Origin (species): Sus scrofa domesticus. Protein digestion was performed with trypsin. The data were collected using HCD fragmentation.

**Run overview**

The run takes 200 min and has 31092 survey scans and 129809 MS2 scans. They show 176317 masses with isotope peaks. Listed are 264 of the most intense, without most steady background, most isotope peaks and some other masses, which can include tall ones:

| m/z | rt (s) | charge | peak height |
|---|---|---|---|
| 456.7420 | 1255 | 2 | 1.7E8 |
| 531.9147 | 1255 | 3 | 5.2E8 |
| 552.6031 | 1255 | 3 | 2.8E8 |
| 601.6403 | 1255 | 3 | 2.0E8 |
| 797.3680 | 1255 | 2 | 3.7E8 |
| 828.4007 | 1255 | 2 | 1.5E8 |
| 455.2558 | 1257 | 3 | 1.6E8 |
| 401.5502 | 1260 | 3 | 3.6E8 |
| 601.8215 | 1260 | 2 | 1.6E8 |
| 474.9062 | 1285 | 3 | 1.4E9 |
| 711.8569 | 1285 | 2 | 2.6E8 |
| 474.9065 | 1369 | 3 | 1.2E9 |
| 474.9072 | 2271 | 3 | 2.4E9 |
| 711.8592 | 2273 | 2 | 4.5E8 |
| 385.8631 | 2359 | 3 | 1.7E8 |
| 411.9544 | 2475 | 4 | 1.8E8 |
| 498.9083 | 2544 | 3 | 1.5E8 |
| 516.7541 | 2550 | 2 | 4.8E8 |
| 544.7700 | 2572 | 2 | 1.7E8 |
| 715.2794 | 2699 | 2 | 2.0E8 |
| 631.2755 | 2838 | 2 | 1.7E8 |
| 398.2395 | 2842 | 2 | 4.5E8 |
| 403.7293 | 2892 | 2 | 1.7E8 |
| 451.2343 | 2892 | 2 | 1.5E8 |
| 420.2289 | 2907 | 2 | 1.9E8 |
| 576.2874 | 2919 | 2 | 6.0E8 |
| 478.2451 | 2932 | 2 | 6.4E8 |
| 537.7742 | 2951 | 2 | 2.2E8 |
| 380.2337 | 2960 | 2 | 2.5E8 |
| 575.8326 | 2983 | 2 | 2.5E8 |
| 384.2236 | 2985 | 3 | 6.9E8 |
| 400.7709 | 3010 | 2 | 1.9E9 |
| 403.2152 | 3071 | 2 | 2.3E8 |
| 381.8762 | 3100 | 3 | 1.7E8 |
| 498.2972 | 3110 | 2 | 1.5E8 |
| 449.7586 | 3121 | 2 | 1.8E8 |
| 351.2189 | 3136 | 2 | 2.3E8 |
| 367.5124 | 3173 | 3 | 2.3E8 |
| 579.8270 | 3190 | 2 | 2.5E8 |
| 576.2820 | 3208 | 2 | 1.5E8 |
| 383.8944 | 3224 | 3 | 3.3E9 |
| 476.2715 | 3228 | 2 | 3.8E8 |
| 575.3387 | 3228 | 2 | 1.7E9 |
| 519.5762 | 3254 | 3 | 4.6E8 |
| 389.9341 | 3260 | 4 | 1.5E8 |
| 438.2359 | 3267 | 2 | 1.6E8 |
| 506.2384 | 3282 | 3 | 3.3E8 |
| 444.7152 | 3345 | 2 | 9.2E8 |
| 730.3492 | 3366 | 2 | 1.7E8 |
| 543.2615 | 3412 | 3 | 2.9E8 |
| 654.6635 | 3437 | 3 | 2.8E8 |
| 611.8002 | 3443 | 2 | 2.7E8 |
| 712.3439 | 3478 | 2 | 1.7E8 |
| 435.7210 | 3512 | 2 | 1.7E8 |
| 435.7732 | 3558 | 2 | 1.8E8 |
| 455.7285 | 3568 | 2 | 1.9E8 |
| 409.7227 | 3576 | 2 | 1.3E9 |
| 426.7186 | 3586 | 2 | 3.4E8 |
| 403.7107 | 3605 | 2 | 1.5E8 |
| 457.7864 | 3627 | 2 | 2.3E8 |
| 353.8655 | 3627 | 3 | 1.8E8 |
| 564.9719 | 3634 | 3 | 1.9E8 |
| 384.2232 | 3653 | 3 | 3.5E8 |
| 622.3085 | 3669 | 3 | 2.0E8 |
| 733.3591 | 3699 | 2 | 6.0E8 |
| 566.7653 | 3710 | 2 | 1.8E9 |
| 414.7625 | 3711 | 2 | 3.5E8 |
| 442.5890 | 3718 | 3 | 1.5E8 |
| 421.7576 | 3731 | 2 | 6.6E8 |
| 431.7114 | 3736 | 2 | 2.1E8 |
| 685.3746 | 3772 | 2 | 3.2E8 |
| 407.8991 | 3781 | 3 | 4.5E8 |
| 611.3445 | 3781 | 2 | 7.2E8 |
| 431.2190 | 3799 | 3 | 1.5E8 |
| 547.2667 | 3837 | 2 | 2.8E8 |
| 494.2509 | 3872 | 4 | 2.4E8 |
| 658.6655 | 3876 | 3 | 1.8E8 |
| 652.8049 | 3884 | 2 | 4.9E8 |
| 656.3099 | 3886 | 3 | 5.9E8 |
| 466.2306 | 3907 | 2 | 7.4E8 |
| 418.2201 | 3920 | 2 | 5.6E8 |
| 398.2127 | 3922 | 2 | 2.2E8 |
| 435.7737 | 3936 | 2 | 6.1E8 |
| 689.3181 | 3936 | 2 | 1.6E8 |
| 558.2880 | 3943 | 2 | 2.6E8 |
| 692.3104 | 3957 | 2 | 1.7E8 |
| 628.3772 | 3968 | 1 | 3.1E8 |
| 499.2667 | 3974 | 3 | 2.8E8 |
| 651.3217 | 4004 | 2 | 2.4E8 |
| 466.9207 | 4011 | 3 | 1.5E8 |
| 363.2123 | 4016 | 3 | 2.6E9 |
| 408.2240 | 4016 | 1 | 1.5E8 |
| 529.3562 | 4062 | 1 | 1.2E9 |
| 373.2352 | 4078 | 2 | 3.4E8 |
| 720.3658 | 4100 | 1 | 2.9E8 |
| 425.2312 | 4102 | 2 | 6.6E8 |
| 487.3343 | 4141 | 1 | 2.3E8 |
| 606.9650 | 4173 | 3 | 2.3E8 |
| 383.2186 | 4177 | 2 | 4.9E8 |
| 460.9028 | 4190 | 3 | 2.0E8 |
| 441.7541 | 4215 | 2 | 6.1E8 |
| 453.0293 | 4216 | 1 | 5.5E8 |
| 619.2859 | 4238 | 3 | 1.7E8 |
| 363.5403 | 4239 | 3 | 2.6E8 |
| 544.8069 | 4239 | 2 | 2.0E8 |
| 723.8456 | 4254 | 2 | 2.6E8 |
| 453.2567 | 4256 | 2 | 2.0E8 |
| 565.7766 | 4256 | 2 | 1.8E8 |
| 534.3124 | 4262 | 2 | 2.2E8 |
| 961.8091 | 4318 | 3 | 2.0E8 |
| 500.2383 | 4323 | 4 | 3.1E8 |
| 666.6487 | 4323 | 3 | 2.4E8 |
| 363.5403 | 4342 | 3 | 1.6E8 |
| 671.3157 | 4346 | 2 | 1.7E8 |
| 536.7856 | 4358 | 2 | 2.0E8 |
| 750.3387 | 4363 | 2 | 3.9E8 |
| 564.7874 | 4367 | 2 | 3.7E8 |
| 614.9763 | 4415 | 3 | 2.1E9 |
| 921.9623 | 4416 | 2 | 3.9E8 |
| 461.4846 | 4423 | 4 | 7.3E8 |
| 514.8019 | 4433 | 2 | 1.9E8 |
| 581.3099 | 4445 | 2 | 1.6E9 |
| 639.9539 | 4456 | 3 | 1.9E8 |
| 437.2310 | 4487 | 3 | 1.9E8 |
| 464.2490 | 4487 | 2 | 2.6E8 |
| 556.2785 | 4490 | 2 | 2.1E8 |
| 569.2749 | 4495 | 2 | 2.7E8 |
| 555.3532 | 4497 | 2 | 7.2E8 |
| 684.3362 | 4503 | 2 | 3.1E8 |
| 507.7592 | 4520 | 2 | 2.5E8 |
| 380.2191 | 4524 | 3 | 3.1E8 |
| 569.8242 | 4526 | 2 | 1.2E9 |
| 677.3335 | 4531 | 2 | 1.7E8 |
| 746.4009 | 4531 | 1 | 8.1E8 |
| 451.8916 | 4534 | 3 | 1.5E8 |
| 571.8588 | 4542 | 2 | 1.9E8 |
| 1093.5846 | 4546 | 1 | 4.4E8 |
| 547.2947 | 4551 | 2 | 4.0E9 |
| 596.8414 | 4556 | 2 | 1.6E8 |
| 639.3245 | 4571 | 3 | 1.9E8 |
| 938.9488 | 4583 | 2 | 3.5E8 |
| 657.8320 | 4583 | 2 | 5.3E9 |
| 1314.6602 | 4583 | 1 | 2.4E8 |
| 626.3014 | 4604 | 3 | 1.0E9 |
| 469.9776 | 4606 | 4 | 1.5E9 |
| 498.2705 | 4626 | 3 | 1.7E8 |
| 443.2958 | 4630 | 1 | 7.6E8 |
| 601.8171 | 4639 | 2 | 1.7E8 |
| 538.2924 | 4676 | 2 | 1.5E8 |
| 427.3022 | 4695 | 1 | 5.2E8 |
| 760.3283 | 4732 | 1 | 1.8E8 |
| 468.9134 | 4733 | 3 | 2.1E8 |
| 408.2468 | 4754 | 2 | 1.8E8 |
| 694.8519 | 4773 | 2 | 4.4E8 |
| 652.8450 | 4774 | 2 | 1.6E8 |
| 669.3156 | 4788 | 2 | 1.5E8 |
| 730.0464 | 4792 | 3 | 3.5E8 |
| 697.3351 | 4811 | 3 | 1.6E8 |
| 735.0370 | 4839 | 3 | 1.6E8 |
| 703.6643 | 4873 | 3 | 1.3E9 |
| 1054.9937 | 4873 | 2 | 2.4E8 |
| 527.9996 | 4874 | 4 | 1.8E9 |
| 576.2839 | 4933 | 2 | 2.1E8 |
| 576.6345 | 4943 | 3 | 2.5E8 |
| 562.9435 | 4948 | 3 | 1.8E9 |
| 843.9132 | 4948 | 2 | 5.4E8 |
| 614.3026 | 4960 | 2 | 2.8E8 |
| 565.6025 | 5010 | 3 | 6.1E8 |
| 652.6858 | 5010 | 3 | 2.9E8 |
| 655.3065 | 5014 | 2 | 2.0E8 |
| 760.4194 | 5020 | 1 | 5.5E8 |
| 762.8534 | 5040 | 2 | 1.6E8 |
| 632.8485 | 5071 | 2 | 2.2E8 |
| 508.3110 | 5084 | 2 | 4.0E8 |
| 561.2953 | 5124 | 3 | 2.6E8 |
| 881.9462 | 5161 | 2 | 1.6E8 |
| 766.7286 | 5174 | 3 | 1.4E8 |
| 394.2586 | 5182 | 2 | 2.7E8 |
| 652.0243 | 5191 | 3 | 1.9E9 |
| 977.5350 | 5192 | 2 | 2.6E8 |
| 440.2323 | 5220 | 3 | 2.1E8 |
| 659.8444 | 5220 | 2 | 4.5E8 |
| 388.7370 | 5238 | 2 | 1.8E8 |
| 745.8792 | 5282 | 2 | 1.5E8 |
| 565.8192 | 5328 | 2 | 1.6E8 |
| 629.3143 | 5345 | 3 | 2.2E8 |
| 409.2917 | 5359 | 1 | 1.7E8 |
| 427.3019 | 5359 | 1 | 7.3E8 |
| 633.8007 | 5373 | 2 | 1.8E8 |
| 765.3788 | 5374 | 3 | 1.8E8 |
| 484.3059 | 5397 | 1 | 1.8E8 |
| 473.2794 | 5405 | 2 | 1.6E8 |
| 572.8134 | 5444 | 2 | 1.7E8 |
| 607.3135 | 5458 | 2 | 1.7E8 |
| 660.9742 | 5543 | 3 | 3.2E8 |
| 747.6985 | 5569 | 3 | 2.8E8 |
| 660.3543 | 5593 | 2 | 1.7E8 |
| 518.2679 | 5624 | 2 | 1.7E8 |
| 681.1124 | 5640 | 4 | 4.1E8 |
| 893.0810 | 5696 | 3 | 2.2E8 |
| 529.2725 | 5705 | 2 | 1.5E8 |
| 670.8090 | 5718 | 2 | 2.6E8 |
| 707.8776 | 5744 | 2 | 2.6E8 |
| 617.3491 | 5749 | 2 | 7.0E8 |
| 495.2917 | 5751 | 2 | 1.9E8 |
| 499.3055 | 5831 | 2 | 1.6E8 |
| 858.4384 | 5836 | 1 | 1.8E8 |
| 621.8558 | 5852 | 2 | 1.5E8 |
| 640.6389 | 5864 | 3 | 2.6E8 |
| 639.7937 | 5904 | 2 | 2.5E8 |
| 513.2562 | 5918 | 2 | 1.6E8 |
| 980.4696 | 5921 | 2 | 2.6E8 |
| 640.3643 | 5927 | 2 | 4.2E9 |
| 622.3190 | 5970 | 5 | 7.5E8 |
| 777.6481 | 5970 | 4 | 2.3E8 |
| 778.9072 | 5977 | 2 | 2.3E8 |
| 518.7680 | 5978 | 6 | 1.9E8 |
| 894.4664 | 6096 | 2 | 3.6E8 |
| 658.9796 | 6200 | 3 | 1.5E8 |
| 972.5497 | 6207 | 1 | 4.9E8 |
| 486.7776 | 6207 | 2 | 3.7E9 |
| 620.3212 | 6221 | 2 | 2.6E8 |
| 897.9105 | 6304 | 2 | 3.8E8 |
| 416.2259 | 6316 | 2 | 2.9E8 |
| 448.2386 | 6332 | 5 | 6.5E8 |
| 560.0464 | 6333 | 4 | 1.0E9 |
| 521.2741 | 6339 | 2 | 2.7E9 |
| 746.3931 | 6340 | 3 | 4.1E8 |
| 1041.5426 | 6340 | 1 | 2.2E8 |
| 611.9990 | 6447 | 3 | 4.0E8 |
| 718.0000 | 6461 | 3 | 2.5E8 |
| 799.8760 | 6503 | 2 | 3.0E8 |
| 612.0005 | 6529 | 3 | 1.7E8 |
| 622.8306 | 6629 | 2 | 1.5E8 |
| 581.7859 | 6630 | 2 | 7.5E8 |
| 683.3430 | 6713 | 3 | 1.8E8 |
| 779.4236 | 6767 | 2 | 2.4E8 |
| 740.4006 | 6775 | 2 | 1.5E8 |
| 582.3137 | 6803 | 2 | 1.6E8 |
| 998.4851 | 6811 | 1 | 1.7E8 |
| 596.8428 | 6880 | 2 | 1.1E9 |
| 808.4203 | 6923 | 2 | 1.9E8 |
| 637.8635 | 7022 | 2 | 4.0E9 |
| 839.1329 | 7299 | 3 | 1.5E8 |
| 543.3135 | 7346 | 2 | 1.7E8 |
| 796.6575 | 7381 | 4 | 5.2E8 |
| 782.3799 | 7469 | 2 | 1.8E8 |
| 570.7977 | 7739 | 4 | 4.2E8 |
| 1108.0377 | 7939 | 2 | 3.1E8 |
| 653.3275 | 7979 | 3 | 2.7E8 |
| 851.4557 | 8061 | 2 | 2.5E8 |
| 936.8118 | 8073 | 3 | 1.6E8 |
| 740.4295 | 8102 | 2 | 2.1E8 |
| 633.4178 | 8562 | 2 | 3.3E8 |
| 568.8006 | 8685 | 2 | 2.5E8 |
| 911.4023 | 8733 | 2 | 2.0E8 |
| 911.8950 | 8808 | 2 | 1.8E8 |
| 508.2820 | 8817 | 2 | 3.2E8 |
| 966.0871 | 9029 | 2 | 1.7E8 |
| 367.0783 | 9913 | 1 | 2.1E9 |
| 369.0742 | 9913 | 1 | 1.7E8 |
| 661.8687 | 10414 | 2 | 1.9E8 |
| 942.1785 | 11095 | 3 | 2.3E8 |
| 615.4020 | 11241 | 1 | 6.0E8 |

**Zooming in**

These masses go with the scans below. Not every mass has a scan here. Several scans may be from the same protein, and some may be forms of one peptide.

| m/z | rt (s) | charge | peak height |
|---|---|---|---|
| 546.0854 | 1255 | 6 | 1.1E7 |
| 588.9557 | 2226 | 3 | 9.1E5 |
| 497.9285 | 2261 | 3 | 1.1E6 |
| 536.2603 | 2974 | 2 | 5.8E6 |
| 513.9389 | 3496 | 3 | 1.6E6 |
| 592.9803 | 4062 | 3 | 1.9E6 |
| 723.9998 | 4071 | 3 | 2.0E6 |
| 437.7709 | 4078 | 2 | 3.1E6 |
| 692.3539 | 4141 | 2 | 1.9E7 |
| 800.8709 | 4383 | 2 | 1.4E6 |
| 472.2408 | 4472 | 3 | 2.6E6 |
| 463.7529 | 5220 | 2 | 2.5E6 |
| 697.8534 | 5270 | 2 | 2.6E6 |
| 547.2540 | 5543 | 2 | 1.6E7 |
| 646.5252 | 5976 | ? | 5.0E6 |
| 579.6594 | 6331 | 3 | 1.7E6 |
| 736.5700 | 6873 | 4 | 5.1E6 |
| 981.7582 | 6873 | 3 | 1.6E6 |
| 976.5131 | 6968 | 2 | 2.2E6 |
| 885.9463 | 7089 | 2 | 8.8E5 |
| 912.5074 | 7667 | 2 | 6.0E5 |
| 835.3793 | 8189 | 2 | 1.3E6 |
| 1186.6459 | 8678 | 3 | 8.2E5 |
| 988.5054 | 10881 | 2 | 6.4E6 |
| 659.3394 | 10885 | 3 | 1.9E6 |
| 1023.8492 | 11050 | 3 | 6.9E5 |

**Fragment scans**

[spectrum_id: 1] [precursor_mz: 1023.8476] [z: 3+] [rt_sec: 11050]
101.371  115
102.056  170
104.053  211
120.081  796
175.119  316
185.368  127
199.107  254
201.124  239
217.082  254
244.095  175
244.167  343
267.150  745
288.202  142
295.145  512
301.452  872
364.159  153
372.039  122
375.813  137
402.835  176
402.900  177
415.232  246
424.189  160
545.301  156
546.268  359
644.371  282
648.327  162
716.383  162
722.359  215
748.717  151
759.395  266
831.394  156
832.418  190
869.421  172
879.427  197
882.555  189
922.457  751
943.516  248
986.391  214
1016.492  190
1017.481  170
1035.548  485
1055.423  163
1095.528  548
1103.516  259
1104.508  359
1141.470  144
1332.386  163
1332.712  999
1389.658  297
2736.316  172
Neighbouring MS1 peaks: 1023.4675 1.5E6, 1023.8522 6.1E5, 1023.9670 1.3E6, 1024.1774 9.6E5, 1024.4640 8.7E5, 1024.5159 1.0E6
Peaks accounted for:
* 175.119 = y1
* 288.202 = y2
* 545.301 = y4
* 644.371 = y5
* 759.395 = y6
* 922.457 = y7
* 1035.548 = y8
* 1332.712 = y11
* 217.082 = b2
* 102.056 = E immonium
* 104.053 = M immonium
* 120.081 = F immonium
Top hit: SELSGNFEQVILGMMTPTVLYDVQELR, 0.90

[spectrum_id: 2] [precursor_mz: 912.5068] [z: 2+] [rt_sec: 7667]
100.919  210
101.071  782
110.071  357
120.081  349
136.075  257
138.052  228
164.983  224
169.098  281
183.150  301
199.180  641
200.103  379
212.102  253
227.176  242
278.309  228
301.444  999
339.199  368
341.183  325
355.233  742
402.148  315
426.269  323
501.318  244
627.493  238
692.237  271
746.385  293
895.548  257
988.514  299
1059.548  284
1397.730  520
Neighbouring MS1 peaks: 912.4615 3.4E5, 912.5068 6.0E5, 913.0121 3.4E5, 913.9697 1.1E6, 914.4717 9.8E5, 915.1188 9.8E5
Peaks accounted for:
* 746.385 = y6
* 988.514 = y8
* 1059.548 = y9
* 1397.730 = y12
* 227.176 = b2
* 355.233 = b3
* 426.269 = b4
* 199.180 = a2
* 101.071 = Q immonium
Top hit: LLQAPLQAELGEQVWK via the M+1 peak, 0.90

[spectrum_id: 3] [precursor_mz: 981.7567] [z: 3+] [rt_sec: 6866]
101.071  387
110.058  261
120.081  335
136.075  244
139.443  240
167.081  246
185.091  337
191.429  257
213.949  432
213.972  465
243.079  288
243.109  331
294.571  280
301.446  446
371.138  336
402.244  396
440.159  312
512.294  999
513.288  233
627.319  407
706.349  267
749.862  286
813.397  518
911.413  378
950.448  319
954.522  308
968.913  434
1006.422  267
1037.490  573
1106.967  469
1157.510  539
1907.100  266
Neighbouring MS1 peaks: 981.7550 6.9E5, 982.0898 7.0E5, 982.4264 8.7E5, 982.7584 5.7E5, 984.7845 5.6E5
Peaks accounted for:
* 512.294 = y4
* 627.319 = y5
* 813.397 = y6
* 950.448 = y7
* 1037.490 = y8
* 706.349 = y12++
* 749.862 = y13++
* 911.413 = y15++
* 968.913 = y16++
* 243.079 = b2-H2O
* 371.138 = b3-H2O
* 243.109 = internal QN
* 101.071 = Q immonium
* 120.081 = F immonium
* 136.075 = Y immonium
Top hit: EMQNQTFQDC[Carbamidomethyl]YSGGFLSHWDHLSR, 0.90

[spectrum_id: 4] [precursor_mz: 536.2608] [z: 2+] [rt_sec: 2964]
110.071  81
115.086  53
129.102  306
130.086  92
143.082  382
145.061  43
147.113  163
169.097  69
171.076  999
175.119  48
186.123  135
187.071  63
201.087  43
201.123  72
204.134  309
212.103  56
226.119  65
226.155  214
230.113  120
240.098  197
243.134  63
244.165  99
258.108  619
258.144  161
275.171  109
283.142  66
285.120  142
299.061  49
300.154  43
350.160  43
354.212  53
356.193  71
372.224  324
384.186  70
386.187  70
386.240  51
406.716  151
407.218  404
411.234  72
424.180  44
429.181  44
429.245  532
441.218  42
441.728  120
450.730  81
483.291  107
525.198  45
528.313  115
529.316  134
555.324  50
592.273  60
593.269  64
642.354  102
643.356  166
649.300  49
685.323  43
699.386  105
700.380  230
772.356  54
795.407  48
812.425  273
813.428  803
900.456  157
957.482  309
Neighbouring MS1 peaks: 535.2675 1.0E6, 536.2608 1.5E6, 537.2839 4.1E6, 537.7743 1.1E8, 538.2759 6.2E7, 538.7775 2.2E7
Peaks accounted for:
* 147.113 = y1
* 275.171 = y2
* 372.224 = y3
* 699.386 = y6
* 187.071 = b2
* 258.108 = b3
* 129.102 = y1-H2O
* 130.086 = y1-NH3
* 258.144 = y2-NH3
* 354.212 = y3-H2O
* 240.098 = b3-H2O
* 230.113 = a3
Top hit: DAADPVMPQK, 0.99

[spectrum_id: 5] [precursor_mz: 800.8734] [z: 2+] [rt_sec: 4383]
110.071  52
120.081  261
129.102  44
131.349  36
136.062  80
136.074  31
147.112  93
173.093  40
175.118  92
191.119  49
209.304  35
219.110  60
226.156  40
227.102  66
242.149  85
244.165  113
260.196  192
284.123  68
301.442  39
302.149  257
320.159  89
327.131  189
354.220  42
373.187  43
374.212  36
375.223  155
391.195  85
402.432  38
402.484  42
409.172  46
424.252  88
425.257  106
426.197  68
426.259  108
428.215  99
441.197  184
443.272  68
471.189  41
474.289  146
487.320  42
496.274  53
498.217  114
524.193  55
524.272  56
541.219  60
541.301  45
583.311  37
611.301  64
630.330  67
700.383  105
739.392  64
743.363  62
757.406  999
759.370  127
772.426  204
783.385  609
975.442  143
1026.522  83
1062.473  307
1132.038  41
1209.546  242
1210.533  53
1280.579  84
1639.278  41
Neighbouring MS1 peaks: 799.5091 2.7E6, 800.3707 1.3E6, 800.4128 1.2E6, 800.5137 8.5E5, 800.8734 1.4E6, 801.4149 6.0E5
Peaks accounted for:
* 175.118 = y1
* 374.212 = y3
* 630.330 = y5
* 759.370 = y6
* 975.442 = y8
* 1062.473 = y9
* 1209.546 = y10
* 1280.579 = y11
* 173.093 = b2
* 320.159 = b3
* 391.195 = b4
* 302.149 = b3-H2O
* 373.187 = b4-H2O
* 120.081 = F immonium
Top hit: ATFAFSSEEQQAQR via the M+1 peak, 0.99

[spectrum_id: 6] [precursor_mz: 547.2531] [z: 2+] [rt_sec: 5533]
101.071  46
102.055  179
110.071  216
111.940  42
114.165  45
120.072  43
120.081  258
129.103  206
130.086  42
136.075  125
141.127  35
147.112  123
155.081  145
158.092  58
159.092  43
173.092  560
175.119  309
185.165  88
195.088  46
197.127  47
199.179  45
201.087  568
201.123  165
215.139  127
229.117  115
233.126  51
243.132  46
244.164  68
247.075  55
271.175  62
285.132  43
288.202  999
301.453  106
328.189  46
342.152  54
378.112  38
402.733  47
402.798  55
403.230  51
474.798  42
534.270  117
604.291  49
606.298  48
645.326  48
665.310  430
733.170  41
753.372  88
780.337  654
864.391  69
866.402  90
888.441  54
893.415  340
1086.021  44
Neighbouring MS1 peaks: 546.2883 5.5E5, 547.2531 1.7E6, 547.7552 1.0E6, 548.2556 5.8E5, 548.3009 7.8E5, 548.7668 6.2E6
Peaks accounted for:
* 175.119 = y1
* 288.202 = y2
* 403.230 = y3
* 534.270 = y4
* 665.310 = y5
* 780.337 = y6
* 893.415 = y7
* 201.087 = b2
* 158.092 = y1-NH3
* 271.175 = y2-NH3
* 173.092 = a2
* 201.123 = internal ID-CO
* 215.139 = internal EI-CO
* 229.117 = internal ID
* 243.132 = internal EI
* 247.075 = internal DM
* 378.112 = internal DMM
* 102.055 = E immonium
Top hit: AEIDMMDIR, 0.99

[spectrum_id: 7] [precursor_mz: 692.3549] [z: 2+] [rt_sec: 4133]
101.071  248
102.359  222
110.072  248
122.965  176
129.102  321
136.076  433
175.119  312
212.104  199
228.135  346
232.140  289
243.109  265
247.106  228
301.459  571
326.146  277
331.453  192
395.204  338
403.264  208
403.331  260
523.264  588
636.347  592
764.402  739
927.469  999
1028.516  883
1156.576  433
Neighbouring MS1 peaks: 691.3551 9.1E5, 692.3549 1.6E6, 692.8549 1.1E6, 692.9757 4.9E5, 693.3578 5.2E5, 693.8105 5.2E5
Peaks accounted for:
* 175.119 = y1
* 232.140 = y2
* 395.204 = y3
* 523.264 = y4
* 636.347 = y5
* 764.402 = y6
* 927.469 = y7
* 1028.516 = y8
* 1156.576 = y9
* 228.135 = b2
* 243.109 = internal NQ
* 101.071 = Q immonium
* 136.076 = Y immonium
Top hit: INQTYQLQYGR, 0.99

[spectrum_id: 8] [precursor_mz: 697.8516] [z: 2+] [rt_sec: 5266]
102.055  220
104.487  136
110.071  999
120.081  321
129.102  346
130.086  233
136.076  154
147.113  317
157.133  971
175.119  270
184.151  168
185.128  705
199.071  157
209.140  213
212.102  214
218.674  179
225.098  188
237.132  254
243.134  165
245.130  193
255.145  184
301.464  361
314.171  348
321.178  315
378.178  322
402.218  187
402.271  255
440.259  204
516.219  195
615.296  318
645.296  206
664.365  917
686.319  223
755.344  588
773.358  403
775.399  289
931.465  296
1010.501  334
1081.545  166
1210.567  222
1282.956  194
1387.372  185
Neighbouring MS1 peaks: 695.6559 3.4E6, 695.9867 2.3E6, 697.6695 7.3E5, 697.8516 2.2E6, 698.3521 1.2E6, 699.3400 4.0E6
Peaks accounted for:
* 147.113 = y1
* 321.178 = y3
* 664.365 = y6
* 1010.501 = y9
* 1081.545 = y10
* 1210.567 = y11
* 185.128 = b2
* 314.171 = b3
* 129.102 = y1-H2O
* 130.086 = y1-NH3
* 775.399 = y7-NH3
* 157.133 = a2
* 102.055 = E immonium
* 120.081 = F immonium
Top hit: ALEASMQPFVSSK, 0.99

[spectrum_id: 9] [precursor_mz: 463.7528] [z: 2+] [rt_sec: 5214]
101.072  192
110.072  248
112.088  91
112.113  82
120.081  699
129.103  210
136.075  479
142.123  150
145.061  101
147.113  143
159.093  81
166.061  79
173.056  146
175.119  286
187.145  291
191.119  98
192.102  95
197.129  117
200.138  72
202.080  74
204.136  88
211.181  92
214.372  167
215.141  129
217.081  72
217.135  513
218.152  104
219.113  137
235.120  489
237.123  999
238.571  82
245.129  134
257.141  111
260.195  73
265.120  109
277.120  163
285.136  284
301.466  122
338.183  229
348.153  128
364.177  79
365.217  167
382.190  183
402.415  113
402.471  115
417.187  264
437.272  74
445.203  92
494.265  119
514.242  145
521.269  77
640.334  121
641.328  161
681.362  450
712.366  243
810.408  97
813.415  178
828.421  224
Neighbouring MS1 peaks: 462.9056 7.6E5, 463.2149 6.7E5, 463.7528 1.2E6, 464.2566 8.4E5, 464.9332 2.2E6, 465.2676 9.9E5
Peaks accounted for:
* 147.113 = y1
* 218.152 = y2
* 365.217 = y3
* 494.265 = y4
* 641.328 = y5
* 712.366 = y6
* 813.415 = y7
* 215.141 = b2
* 129.103 = y1-H2O
* 200.138 = y2-H2O
* 197.129 = b2-H2O
* 187.145 = a2
* 348.153 = internal AFE
* 120.081 = F immonium
Top hit: LTAFEFAK, 0.99

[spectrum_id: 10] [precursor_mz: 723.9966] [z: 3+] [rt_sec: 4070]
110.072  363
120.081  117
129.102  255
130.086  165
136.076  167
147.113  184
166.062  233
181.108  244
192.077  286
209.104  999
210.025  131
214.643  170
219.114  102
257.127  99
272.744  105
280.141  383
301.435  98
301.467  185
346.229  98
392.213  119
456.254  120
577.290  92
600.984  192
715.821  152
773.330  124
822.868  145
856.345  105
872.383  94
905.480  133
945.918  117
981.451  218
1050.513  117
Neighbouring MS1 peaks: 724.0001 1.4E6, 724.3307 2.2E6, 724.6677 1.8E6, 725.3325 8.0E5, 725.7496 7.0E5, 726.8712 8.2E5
Peaks accounted for:
* 147.113 = y1
* 392.213 = y4
* 715.821 = y12++
* 773.330 = y13++
* 822.868 = y14++
* 945.918 = y16++
* 981.451 = y17++
* 209.104 = b2
* 280.141 = b3
* 129.102 = y1-H2O
* 130.086 = y1-NH3
* 1050.513 = y9-H2O
* 181.108 = a2
* 219.114 = internal AF
* 110.072 = H immonium
* 120.081 = F immonium
* 136.076 = Y immonium
Top hit: AHAFVVDC[Carbamidomethyl]SDREDIYSSAK, 0.90

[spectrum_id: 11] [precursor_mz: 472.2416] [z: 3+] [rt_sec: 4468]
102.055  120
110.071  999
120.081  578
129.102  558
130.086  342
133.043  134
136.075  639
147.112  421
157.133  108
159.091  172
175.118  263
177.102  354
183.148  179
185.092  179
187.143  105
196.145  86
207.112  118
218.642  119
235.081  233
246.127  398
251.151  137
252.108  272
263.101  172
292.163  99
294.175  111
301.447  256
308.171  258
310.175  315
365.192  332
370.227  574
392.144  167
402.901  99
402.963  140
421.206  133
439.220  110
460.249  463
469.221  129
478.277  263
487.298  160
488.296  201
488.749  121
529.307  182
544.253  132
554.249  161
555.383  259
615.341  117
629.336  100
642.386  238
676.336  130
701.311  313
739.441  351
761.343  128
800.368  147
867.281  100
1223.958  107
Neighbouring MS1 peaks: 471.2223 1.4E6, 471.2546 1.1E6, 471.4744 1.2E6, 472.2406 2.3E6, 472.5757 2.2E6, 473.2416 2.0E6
Peaks accounted for:
* 147.112 = y1
* 310.175 = y2
* 439.220 = y3
* 554.249 = y4
* 701.311 = y5
* 469.221 = y7++
* 252.108 = b2
* 365.192 = b3
* 478.277 = b4
* 615.341 = b5
* 308.171 = b5++
* 488.749 = b8++
* 129.102 = y1-H2O
* 130.086 = y1-NH3
* 292.163 = y2-H2O
* 421.206 = y3-H2O
* 235.081 = b2-NH3
* 251.151 = internal HL
* 263.101 = internal FD
* 392.144 = internal FDE
* 102.055 = E immonium
* 110.071 = H immonium
* 120.081 = F immonium
* 136.075 = Y immonium
Top hit: NHLLHVFDEYK, 0.99

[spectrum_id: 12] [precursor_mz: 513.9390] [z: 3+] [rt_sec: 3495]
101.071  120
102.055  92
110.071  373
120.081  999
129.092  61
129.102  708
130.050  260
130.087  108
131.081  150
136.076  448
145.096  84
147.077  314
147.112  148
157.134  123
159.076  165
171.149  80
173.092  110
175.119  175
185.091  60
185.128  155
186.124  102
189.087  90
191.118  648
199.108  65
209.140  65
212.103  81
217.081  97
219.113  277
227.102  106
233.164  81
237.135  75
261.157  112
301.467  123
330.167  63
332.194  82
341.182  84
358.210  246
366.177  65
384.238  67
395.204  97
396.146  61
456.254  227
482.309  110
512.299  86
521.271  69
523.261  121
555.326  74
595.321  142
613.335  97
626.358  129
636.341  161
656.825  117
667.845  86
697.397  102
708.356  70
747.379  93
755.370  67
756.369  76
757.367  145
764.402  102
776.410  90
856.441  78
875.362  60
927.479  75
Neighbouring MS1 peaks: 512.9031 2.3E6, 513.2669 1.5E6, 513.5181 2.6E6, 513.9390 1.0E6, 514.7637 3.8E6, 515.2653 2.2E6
Against scan 7, this peptide measures about 156.10 Da heavier. Shared peaks include scan 7's y1, y3, y4, y5, y6 and y7. Shifted by that mass: that scan's b2 to 384.238 (b3 here).
Peaks accounted for:
* 175.119 = y1
* 395.204 = y3
* 523.261 = y4
* 636.341 = y5
* 764.402 = y6
* 927.479 = y7
* 384.238 = b3
* 512.299 = b4
* 613.335 = b5
* 776.410 = b6
* 747.379 = y6-NH3
* 595.321 = b5-H2O
* 101.071 = Q immonium
* 136.076 = Y immonium
Top hit: RINQTYQLQYGR, 0.99

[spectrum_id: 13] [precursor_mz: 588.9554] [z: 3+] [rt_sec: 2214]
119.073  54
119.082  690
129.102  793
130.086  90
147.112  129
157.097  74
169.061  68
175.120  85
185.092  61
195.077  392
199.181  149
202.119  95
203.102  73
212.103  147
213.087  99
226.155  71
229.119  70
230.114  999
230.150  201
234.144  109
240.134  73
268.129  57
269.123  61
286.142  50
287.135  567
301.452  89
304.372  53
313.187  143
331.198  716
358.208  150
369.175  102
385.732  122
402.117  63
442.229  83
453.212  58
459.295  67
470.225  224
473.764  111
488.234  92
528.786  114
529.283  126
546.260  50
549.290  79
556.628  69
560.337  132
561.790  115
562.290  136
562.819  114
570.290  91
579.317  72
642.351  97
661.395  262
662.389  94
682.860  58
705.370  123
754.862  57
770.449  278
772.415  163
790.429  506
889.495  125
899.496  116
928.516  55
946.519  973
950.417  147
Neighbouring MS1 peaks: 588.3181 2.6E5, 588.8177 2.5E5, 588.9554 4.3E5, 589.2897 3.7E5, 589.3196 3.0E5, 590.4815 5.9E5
Peaks accounted for:
* 147.112 = y1
* 234.144 = y2
* 331.198 = y3
* 459.295 = y4
* 230.150 = y4++
* 546.260 = y17+++
* 129.102 = y1-H2O
* 130.086 = y1-NH3
* 313.187 = y3-H2O
* 157.097 = y3-H2O++
Top hit: KC[Carbamidomethyl]SPGSGSISNSSGKPSK, 0.60

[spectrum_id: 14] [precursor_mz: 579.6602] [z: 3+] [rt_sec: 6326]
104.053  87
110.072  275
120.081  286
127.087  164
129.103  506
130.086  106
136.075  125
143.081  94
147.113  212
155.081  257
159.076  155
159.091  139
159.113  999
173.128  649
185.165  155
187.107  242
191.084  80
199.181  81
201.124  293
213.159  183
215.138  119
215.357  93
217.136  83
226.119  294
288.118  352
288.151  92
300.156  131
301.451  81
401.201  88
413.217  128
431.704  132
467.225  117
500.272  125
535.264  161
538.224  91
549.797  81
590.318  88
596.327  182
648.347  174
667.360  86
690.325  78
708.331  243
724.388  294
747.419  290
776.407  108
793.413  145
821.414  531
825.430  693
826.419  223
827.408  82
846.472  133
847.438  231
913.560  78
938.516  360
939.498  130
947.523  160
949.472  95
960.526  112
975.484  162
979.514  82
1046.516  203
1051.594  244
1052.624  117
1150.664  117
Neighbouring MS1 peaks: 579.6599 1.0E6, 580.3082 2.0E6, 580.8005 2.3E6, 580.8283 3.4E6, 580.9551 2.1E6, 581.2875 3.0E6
Peaks accounted for:
* 596.327 = y6
* 667.360 = y7
* 724.388 = y8
* 825.430 = y9
* 413.217 = y9++
* 938.516 = y10
* 1051.594 = y11
* 1150.664 = y12
* 187.107 = b2
* 288.151 = b3
* 159.113 = a2
* 288.118 = internal TGE
* 300.156 = internal GEI
* 401.201 = internal TGEI
* 110.072 = H immonium
Top hit: SVTGEIVLITGAGHGLGR, 0.99

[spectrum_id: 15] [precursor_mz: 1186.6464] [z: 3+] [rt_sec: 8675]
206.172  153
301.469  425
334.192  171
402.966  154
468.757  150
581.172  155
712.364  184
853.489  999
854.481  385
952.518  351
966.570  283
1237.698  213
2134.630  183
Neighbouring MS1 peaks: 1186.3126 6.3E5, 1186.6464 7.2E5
Peaks accounted for:
* 853.489 = y8
* 966.570 = y9
* 952.518 = y19++
Top hit: AQAALQAVSAVQSGSLGLPGAPTNEGTILPGQSPVLR via the M+2 peak, 0.60

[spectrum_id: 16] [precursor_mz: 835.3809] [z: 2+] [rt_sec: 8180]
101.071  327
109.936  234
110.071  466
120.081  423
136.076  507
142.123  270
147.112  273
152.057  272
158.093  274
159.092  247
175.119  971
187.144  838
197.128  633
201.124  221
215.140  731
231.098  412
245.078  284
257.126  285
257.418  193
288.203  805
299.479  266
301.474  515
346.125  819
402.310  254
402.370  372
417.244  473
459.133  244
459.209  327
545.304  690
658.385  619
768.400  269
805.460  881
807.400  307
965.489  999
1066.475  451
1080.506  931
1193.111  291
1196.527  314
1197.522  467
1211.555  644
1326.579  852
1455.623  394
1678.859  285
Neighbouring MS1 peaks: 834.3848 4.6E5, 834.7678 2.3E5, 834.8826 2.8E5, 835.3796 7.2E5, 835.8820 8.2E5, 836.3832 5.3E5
Peaks accounted for:
* 175.119 = y1
* 288.203 = y2
* 417.244 = y3
* 545.304 = y4
* 658.385 = y5
* 805.460 = y6
* 965.489 = y7
* 1080.506 = y8
* 1211.555 = y9
* 1326.579 = y10
* 1455.623 = y11
* 215.140 = b2
* 459.209 = b4
* 158.093 = y1-NH3
* 197.128 = b2-H2O
* 187.144 = a2
* 231.098 = internal TE
* 245.078 = internal ED
* 346.125 = internal TED
* 101.071 = Q immonium
* 120.081 = F immonium
Top hit: ITEDMDC[Carbamidomethyl]FLQELR, 0.99

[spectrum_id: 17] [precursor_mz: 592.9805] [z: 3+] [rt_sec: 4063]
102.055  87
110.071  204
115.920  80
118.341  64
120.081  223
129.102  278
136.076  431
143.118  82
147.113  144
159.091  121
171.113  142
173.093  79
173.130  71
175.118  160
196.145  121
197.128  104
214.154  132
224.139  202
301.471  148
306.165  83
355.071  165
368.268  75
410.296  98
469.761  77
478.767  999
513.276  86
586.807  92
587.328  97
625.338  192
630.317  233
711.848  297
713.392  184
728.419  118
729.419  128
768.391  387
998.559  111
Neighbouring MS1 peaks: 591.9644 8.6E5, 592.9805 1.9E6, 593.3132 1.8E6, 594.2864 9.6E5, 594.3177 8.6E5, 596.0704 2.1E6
Peaks accounted for:
* 175.118 = y1
* 713.392 = y7
* 478.767 = y9++
* 586.807 = y11++
* 630.317 = y12++
* 711.848 = y13++
* 768.391 = y14++
* 469.761 = y9-H2O++
* 224.139 = b2-H2O
* 214.154 = a2
* 197.128 = internal VP
* 136.076 = Y immonium
Top hit: QLIYSTN[Deamidated]SRPTGVPSR, 0.90

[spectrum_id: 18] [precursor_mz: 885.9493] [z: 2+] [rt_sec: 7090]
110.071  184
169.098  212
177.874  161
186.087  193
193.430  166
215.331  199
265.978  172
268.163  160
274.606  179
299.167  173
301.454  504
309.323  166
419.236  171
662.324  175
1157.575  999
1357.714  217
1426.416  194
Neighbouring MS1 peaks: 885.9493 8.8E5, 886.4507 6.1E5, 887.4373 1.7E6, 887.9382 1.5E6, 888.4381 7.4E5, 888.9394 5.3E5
Peaks accounted for:
* 419.236 = y3
* 1157.575 = y10
* 1357.714 = y12
* 186.087 = b2
* 299.167 = b3
* 268.163 = internal IGP
Top hit: ANIDTVPVC[Carbamidomethyl]IGPDFPR, 0.90

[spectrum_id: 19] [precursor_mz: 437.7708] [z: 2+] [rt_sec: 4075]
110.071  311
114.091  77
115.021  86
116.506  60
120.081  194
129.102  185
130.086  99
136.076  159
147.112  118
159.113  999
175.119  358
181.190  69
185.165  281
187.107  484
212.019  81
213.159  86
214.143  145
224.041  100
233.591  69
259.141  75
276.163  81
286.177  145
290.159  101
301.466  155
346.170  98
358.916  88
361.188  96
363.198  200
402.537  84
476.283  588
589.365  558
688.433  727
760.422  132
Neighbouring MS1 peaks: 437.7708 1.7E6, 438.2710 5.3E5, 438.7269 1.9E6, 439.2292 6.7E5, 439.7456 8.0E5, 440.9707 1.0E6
Peaks accounted for:
* 175.119 = y1
* 276.163 = y2
* 363.198 = y3
* 476.283 = y4
* 589.365 = y5
* 688.433 = y6
* 187.107 = b2
* 286.177 = b3
* 259.141 = y2-NH3
* 346.170 = y3-NH3
* 159.113 = a2
* 185.165 = internal VL-CO
* 213.159 = internal VL
Top hit: SVVLLSTR, 0.99

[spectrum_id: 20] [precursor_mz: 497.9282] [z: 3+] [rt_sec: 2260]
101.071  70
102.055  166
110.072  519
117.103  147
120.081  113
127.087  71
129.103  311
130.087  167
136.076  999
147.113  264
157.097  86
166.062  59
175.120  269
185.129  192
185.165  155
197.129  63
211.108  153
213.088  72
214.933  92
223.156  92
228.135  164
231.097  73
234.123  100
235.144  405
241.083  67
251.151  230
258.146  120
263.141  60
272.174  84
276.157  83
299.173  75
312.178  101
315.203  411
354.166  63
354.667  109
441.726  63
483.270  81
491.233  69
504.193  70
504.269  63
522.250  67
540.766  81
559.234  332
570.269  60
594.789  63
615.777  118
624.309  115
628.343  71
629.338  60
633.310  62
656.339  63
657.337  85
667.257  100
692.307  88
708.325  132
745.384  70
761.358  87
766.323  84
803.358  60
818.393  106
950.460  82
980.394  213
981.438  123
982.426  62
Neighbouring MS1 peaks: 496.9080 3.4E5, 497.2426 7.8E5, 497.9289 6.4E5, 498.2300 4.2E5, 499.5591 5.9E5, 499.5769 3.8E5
Peaks accounted for:
* 147.113 = y1
* 315.203 = y3
* 624.309 = y6
* 818.393 = y8
* 491.233 = y9++
* 540.766 = y10++
* 228.135 = b2
* 299.173 = b3
* 129.103 = y1-H2O
* 130.087 = y1-NH3
* 211.108 = b2-NH3
* 101.071 = Q immonium
* 110.072 = H immonium
* 136.076 = Y immonium
Top hit: VQALVYGHHGDPAK, 0.99

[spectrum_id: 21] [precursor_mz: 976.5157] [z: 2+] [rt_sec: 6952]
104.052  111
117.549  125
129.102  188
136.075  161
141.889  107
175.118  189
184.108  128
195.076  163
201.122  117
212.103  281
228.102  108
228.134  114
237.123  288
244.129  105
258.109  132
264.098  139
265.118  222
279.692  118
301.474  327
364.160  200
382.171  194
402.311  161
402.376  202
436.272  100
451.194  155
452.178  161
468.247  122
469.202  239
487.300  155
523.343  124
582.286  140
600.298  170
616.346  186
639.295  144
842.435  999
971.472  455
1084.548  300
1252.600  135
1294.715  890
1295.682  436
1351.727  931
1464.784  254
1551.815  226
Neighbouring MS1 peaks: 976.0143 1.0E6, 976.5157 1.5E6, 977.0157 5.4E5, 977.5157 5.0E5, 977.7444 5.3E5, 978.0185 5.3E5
Peaks accounted for:
* 175.118 = y1
* 487.300 = y4
* 616.346 = y5
* 842.435 = y7
* 971.472 = y8
* 1084.548 = y9
* 1294.715 = y11
* 1351.727 = y12
* 1464.784 = y13
* 1551.815 = y14
* 212.103 = b2
* 600.298 = b6
* 195.076 = b2-NH3
* 382.171 = b4-H2O
* 469.202 = b5-H2O
* 582.286 = b6-H2O
* 184.108 = a2
* 201.122 = internal SL
Top hit: NPSTSLGPLLEPEEVVNR via the M+1 peak, 0.99

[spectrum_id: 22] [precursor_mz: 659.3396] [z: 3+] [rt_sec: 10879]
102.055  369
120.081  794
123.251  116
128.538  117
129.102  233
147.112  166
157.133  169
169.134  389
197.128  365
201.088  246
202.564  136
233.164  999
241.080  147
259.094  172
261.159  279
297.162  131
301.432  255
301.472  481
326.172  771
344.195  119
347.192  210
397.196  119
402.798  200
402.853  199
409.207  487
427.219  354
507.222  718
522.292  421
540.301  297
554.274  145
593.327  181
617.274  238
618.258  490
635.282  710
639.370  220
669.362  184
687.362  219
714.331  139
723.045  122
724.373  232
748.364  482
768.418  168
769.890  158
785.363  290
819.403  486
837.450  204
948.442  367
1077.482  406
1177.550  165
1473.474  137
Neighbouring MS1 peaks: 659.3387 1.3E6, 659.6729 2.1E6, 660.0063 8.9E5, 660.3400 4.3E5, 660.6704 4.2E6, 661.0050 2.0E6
Peaks accounted for:
* 147.112 = y1
* 347.192 = y3
* 507.222 = y4
* 635.282 = y5
* 748.364 = y6
* 819.403 = y7
* 948.442 = y8
* 1077.482 = y9
* 261.159 = b2
* 129.102 = y1-H2O
* 617.274 = y5-H2O
* 618.258 = y5-NH3
* 669.362 = b6-H2O
* 233.164 = a2
* 169.134 = internal PV-CO
* 197.128 = internal PV
* 201.088 = internal EA
* 241.080 = internal EE-H2O
* 259.094 = internal EE
* 326.172 = internal PVE
* 344.195 = internal FPV
* 427.219 = internal PVET
* 540.301 = internal PVETL
* 639.370 = internal PVETLV
* 102.055 = E immonium
* 120.081 = F immonium
Top hit: IFPVETLVEEAIQC[Carbamidomethyl]AEK, 0.99

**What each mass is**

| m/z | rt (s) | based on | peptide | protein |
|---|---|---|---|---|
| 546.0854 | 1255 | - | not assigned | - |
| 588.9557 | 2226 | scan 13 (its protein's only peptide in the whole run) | KC[Carbamidomethyl]SPGSGSISNSSGKPSK (uncertain) | ATXN7, if the peptide is right (rests on one peptide) |
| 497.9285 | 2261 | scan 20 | VQALVYGHHGDPAK | MECR |
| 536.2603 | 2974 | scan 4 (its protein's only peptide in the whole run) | DAADPVMPQK | NVL (rests on one peptide) |
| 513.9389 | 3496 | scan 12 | RINQTYQLQYGR | ANXA4 |
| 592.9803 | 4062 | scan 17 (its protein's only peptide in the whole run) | QLIYSTN[Deamidated]SRPTGVPSR | Ig-like domain-containing protein (A0A8D0NS20) (rests on one peptide) |
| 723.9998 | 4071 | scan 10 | AHAFVVDC[Carbamidomethyl]SDREDIYSSAK | HSD17B11 |
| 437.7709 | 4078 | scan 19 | SVVLLSTR | CEMIP2 |
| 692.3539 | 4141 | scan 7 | INQTYQLQYGR | ANXA4 |
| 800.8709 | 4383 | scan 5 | ATFAFSSEEQQAQR via the M+1 peak | CEMIP2 |
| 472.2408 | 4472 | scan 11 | NHLLHVFDEYK | ANXA4 |
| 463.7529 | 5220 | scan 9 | LTAFEFAK | HSD17B11 |
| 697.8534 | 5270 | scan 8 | ALEASMQPFVSSK | MECR |
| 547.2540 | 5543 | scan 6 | AEIDMMDIR | ANXA4 |
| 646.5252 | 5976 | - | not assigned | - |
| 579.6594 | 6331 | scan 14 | SVTGEIVLITGAGHGLGR | HSD17B11 |
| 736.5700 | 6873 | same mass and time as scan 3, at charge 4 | EMQNQTFQDC[Carbamidomethyl]YSGGFLSHWDHLSR | ECHS1 |
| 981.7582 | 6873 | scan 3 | EMQNQTFQDC[Carbamidomethyl]YSGGFLSHWDHLSR | ECHS1 |
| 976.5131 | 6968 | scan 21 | NPSTSLGPLLEPEEVVNR via the M+1 peak | HSD17B11 |
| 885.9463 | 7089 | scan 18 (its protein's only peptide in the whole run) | ANIDTVPVC[Carbamidomethyl]IGPDFPR | Alpha-ketoglutarate-dependent dioxygenase FTO (A0A8D0W6S0) (rests on one peptide) |
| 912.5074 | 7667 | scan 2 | LLQAPLQAELGEQVWK via the M+1 peak | SCARA5 |
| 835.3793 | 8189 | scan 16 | ITEDMDC[Carbamidomethyl]FLQELR | PMM2 |
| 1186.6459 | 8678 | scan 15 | AQAALQAVSAVQSGSLGLPGAPTNEGTILPGQSPVLR via the M+2 peak (uncertain) | PTBP3, if the peptide is right |
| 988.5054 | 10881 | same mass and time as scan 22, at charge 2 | IFPVETLVEEAIQC[Carbamidomethyl]AEK | ECHS1 |
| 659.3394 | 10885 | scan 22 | IFPVETLVEEAIQC[Carbamidomethyl]AEK | ECHS1 |
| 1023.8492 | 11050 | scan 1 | SELSGNFEQVILGMMTPTVLYDVQELR | ANXA4 |

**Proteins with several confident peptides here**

- Scans 1, 6, 7, 11 and 12: 5 peptides of Annexin A4 (ANXA4, P08132). These scans cover residues 70-96, 123-134, 203-213 and 276-284 of its 319 residues.
- Scans 3 and 22: 2 peptides of Enoyl-CoA hydratase, mitochondrial (ECHS1, A0A287AA21). These scans cover residues 140-163 and 250-266 of its 328 residues.
- Scans 5 and 19: 2 peptides of hyaluronoglucosaminidase (CEMIP2, A0A8D0SA02). These scans cover residues 58-71 and 1285-1292 of its 1383 residues.
- Scans 8 and 20: 2 peptides of Enoyl-[acyl-carrier-protein] reductase, mitochondrial (MECR, A0A8D1Q9W1). These scans cover residues 44-57 and 408-420 of its 426 residues.
- Scans 9, 10, 14 and 21: 4 peptides of Estradiol 17-beta-dehydrogenase 11 (HSD17B11, I3L5K3). These scans cover residues 33-58, 87-105 and 228-245 of its 300 residues.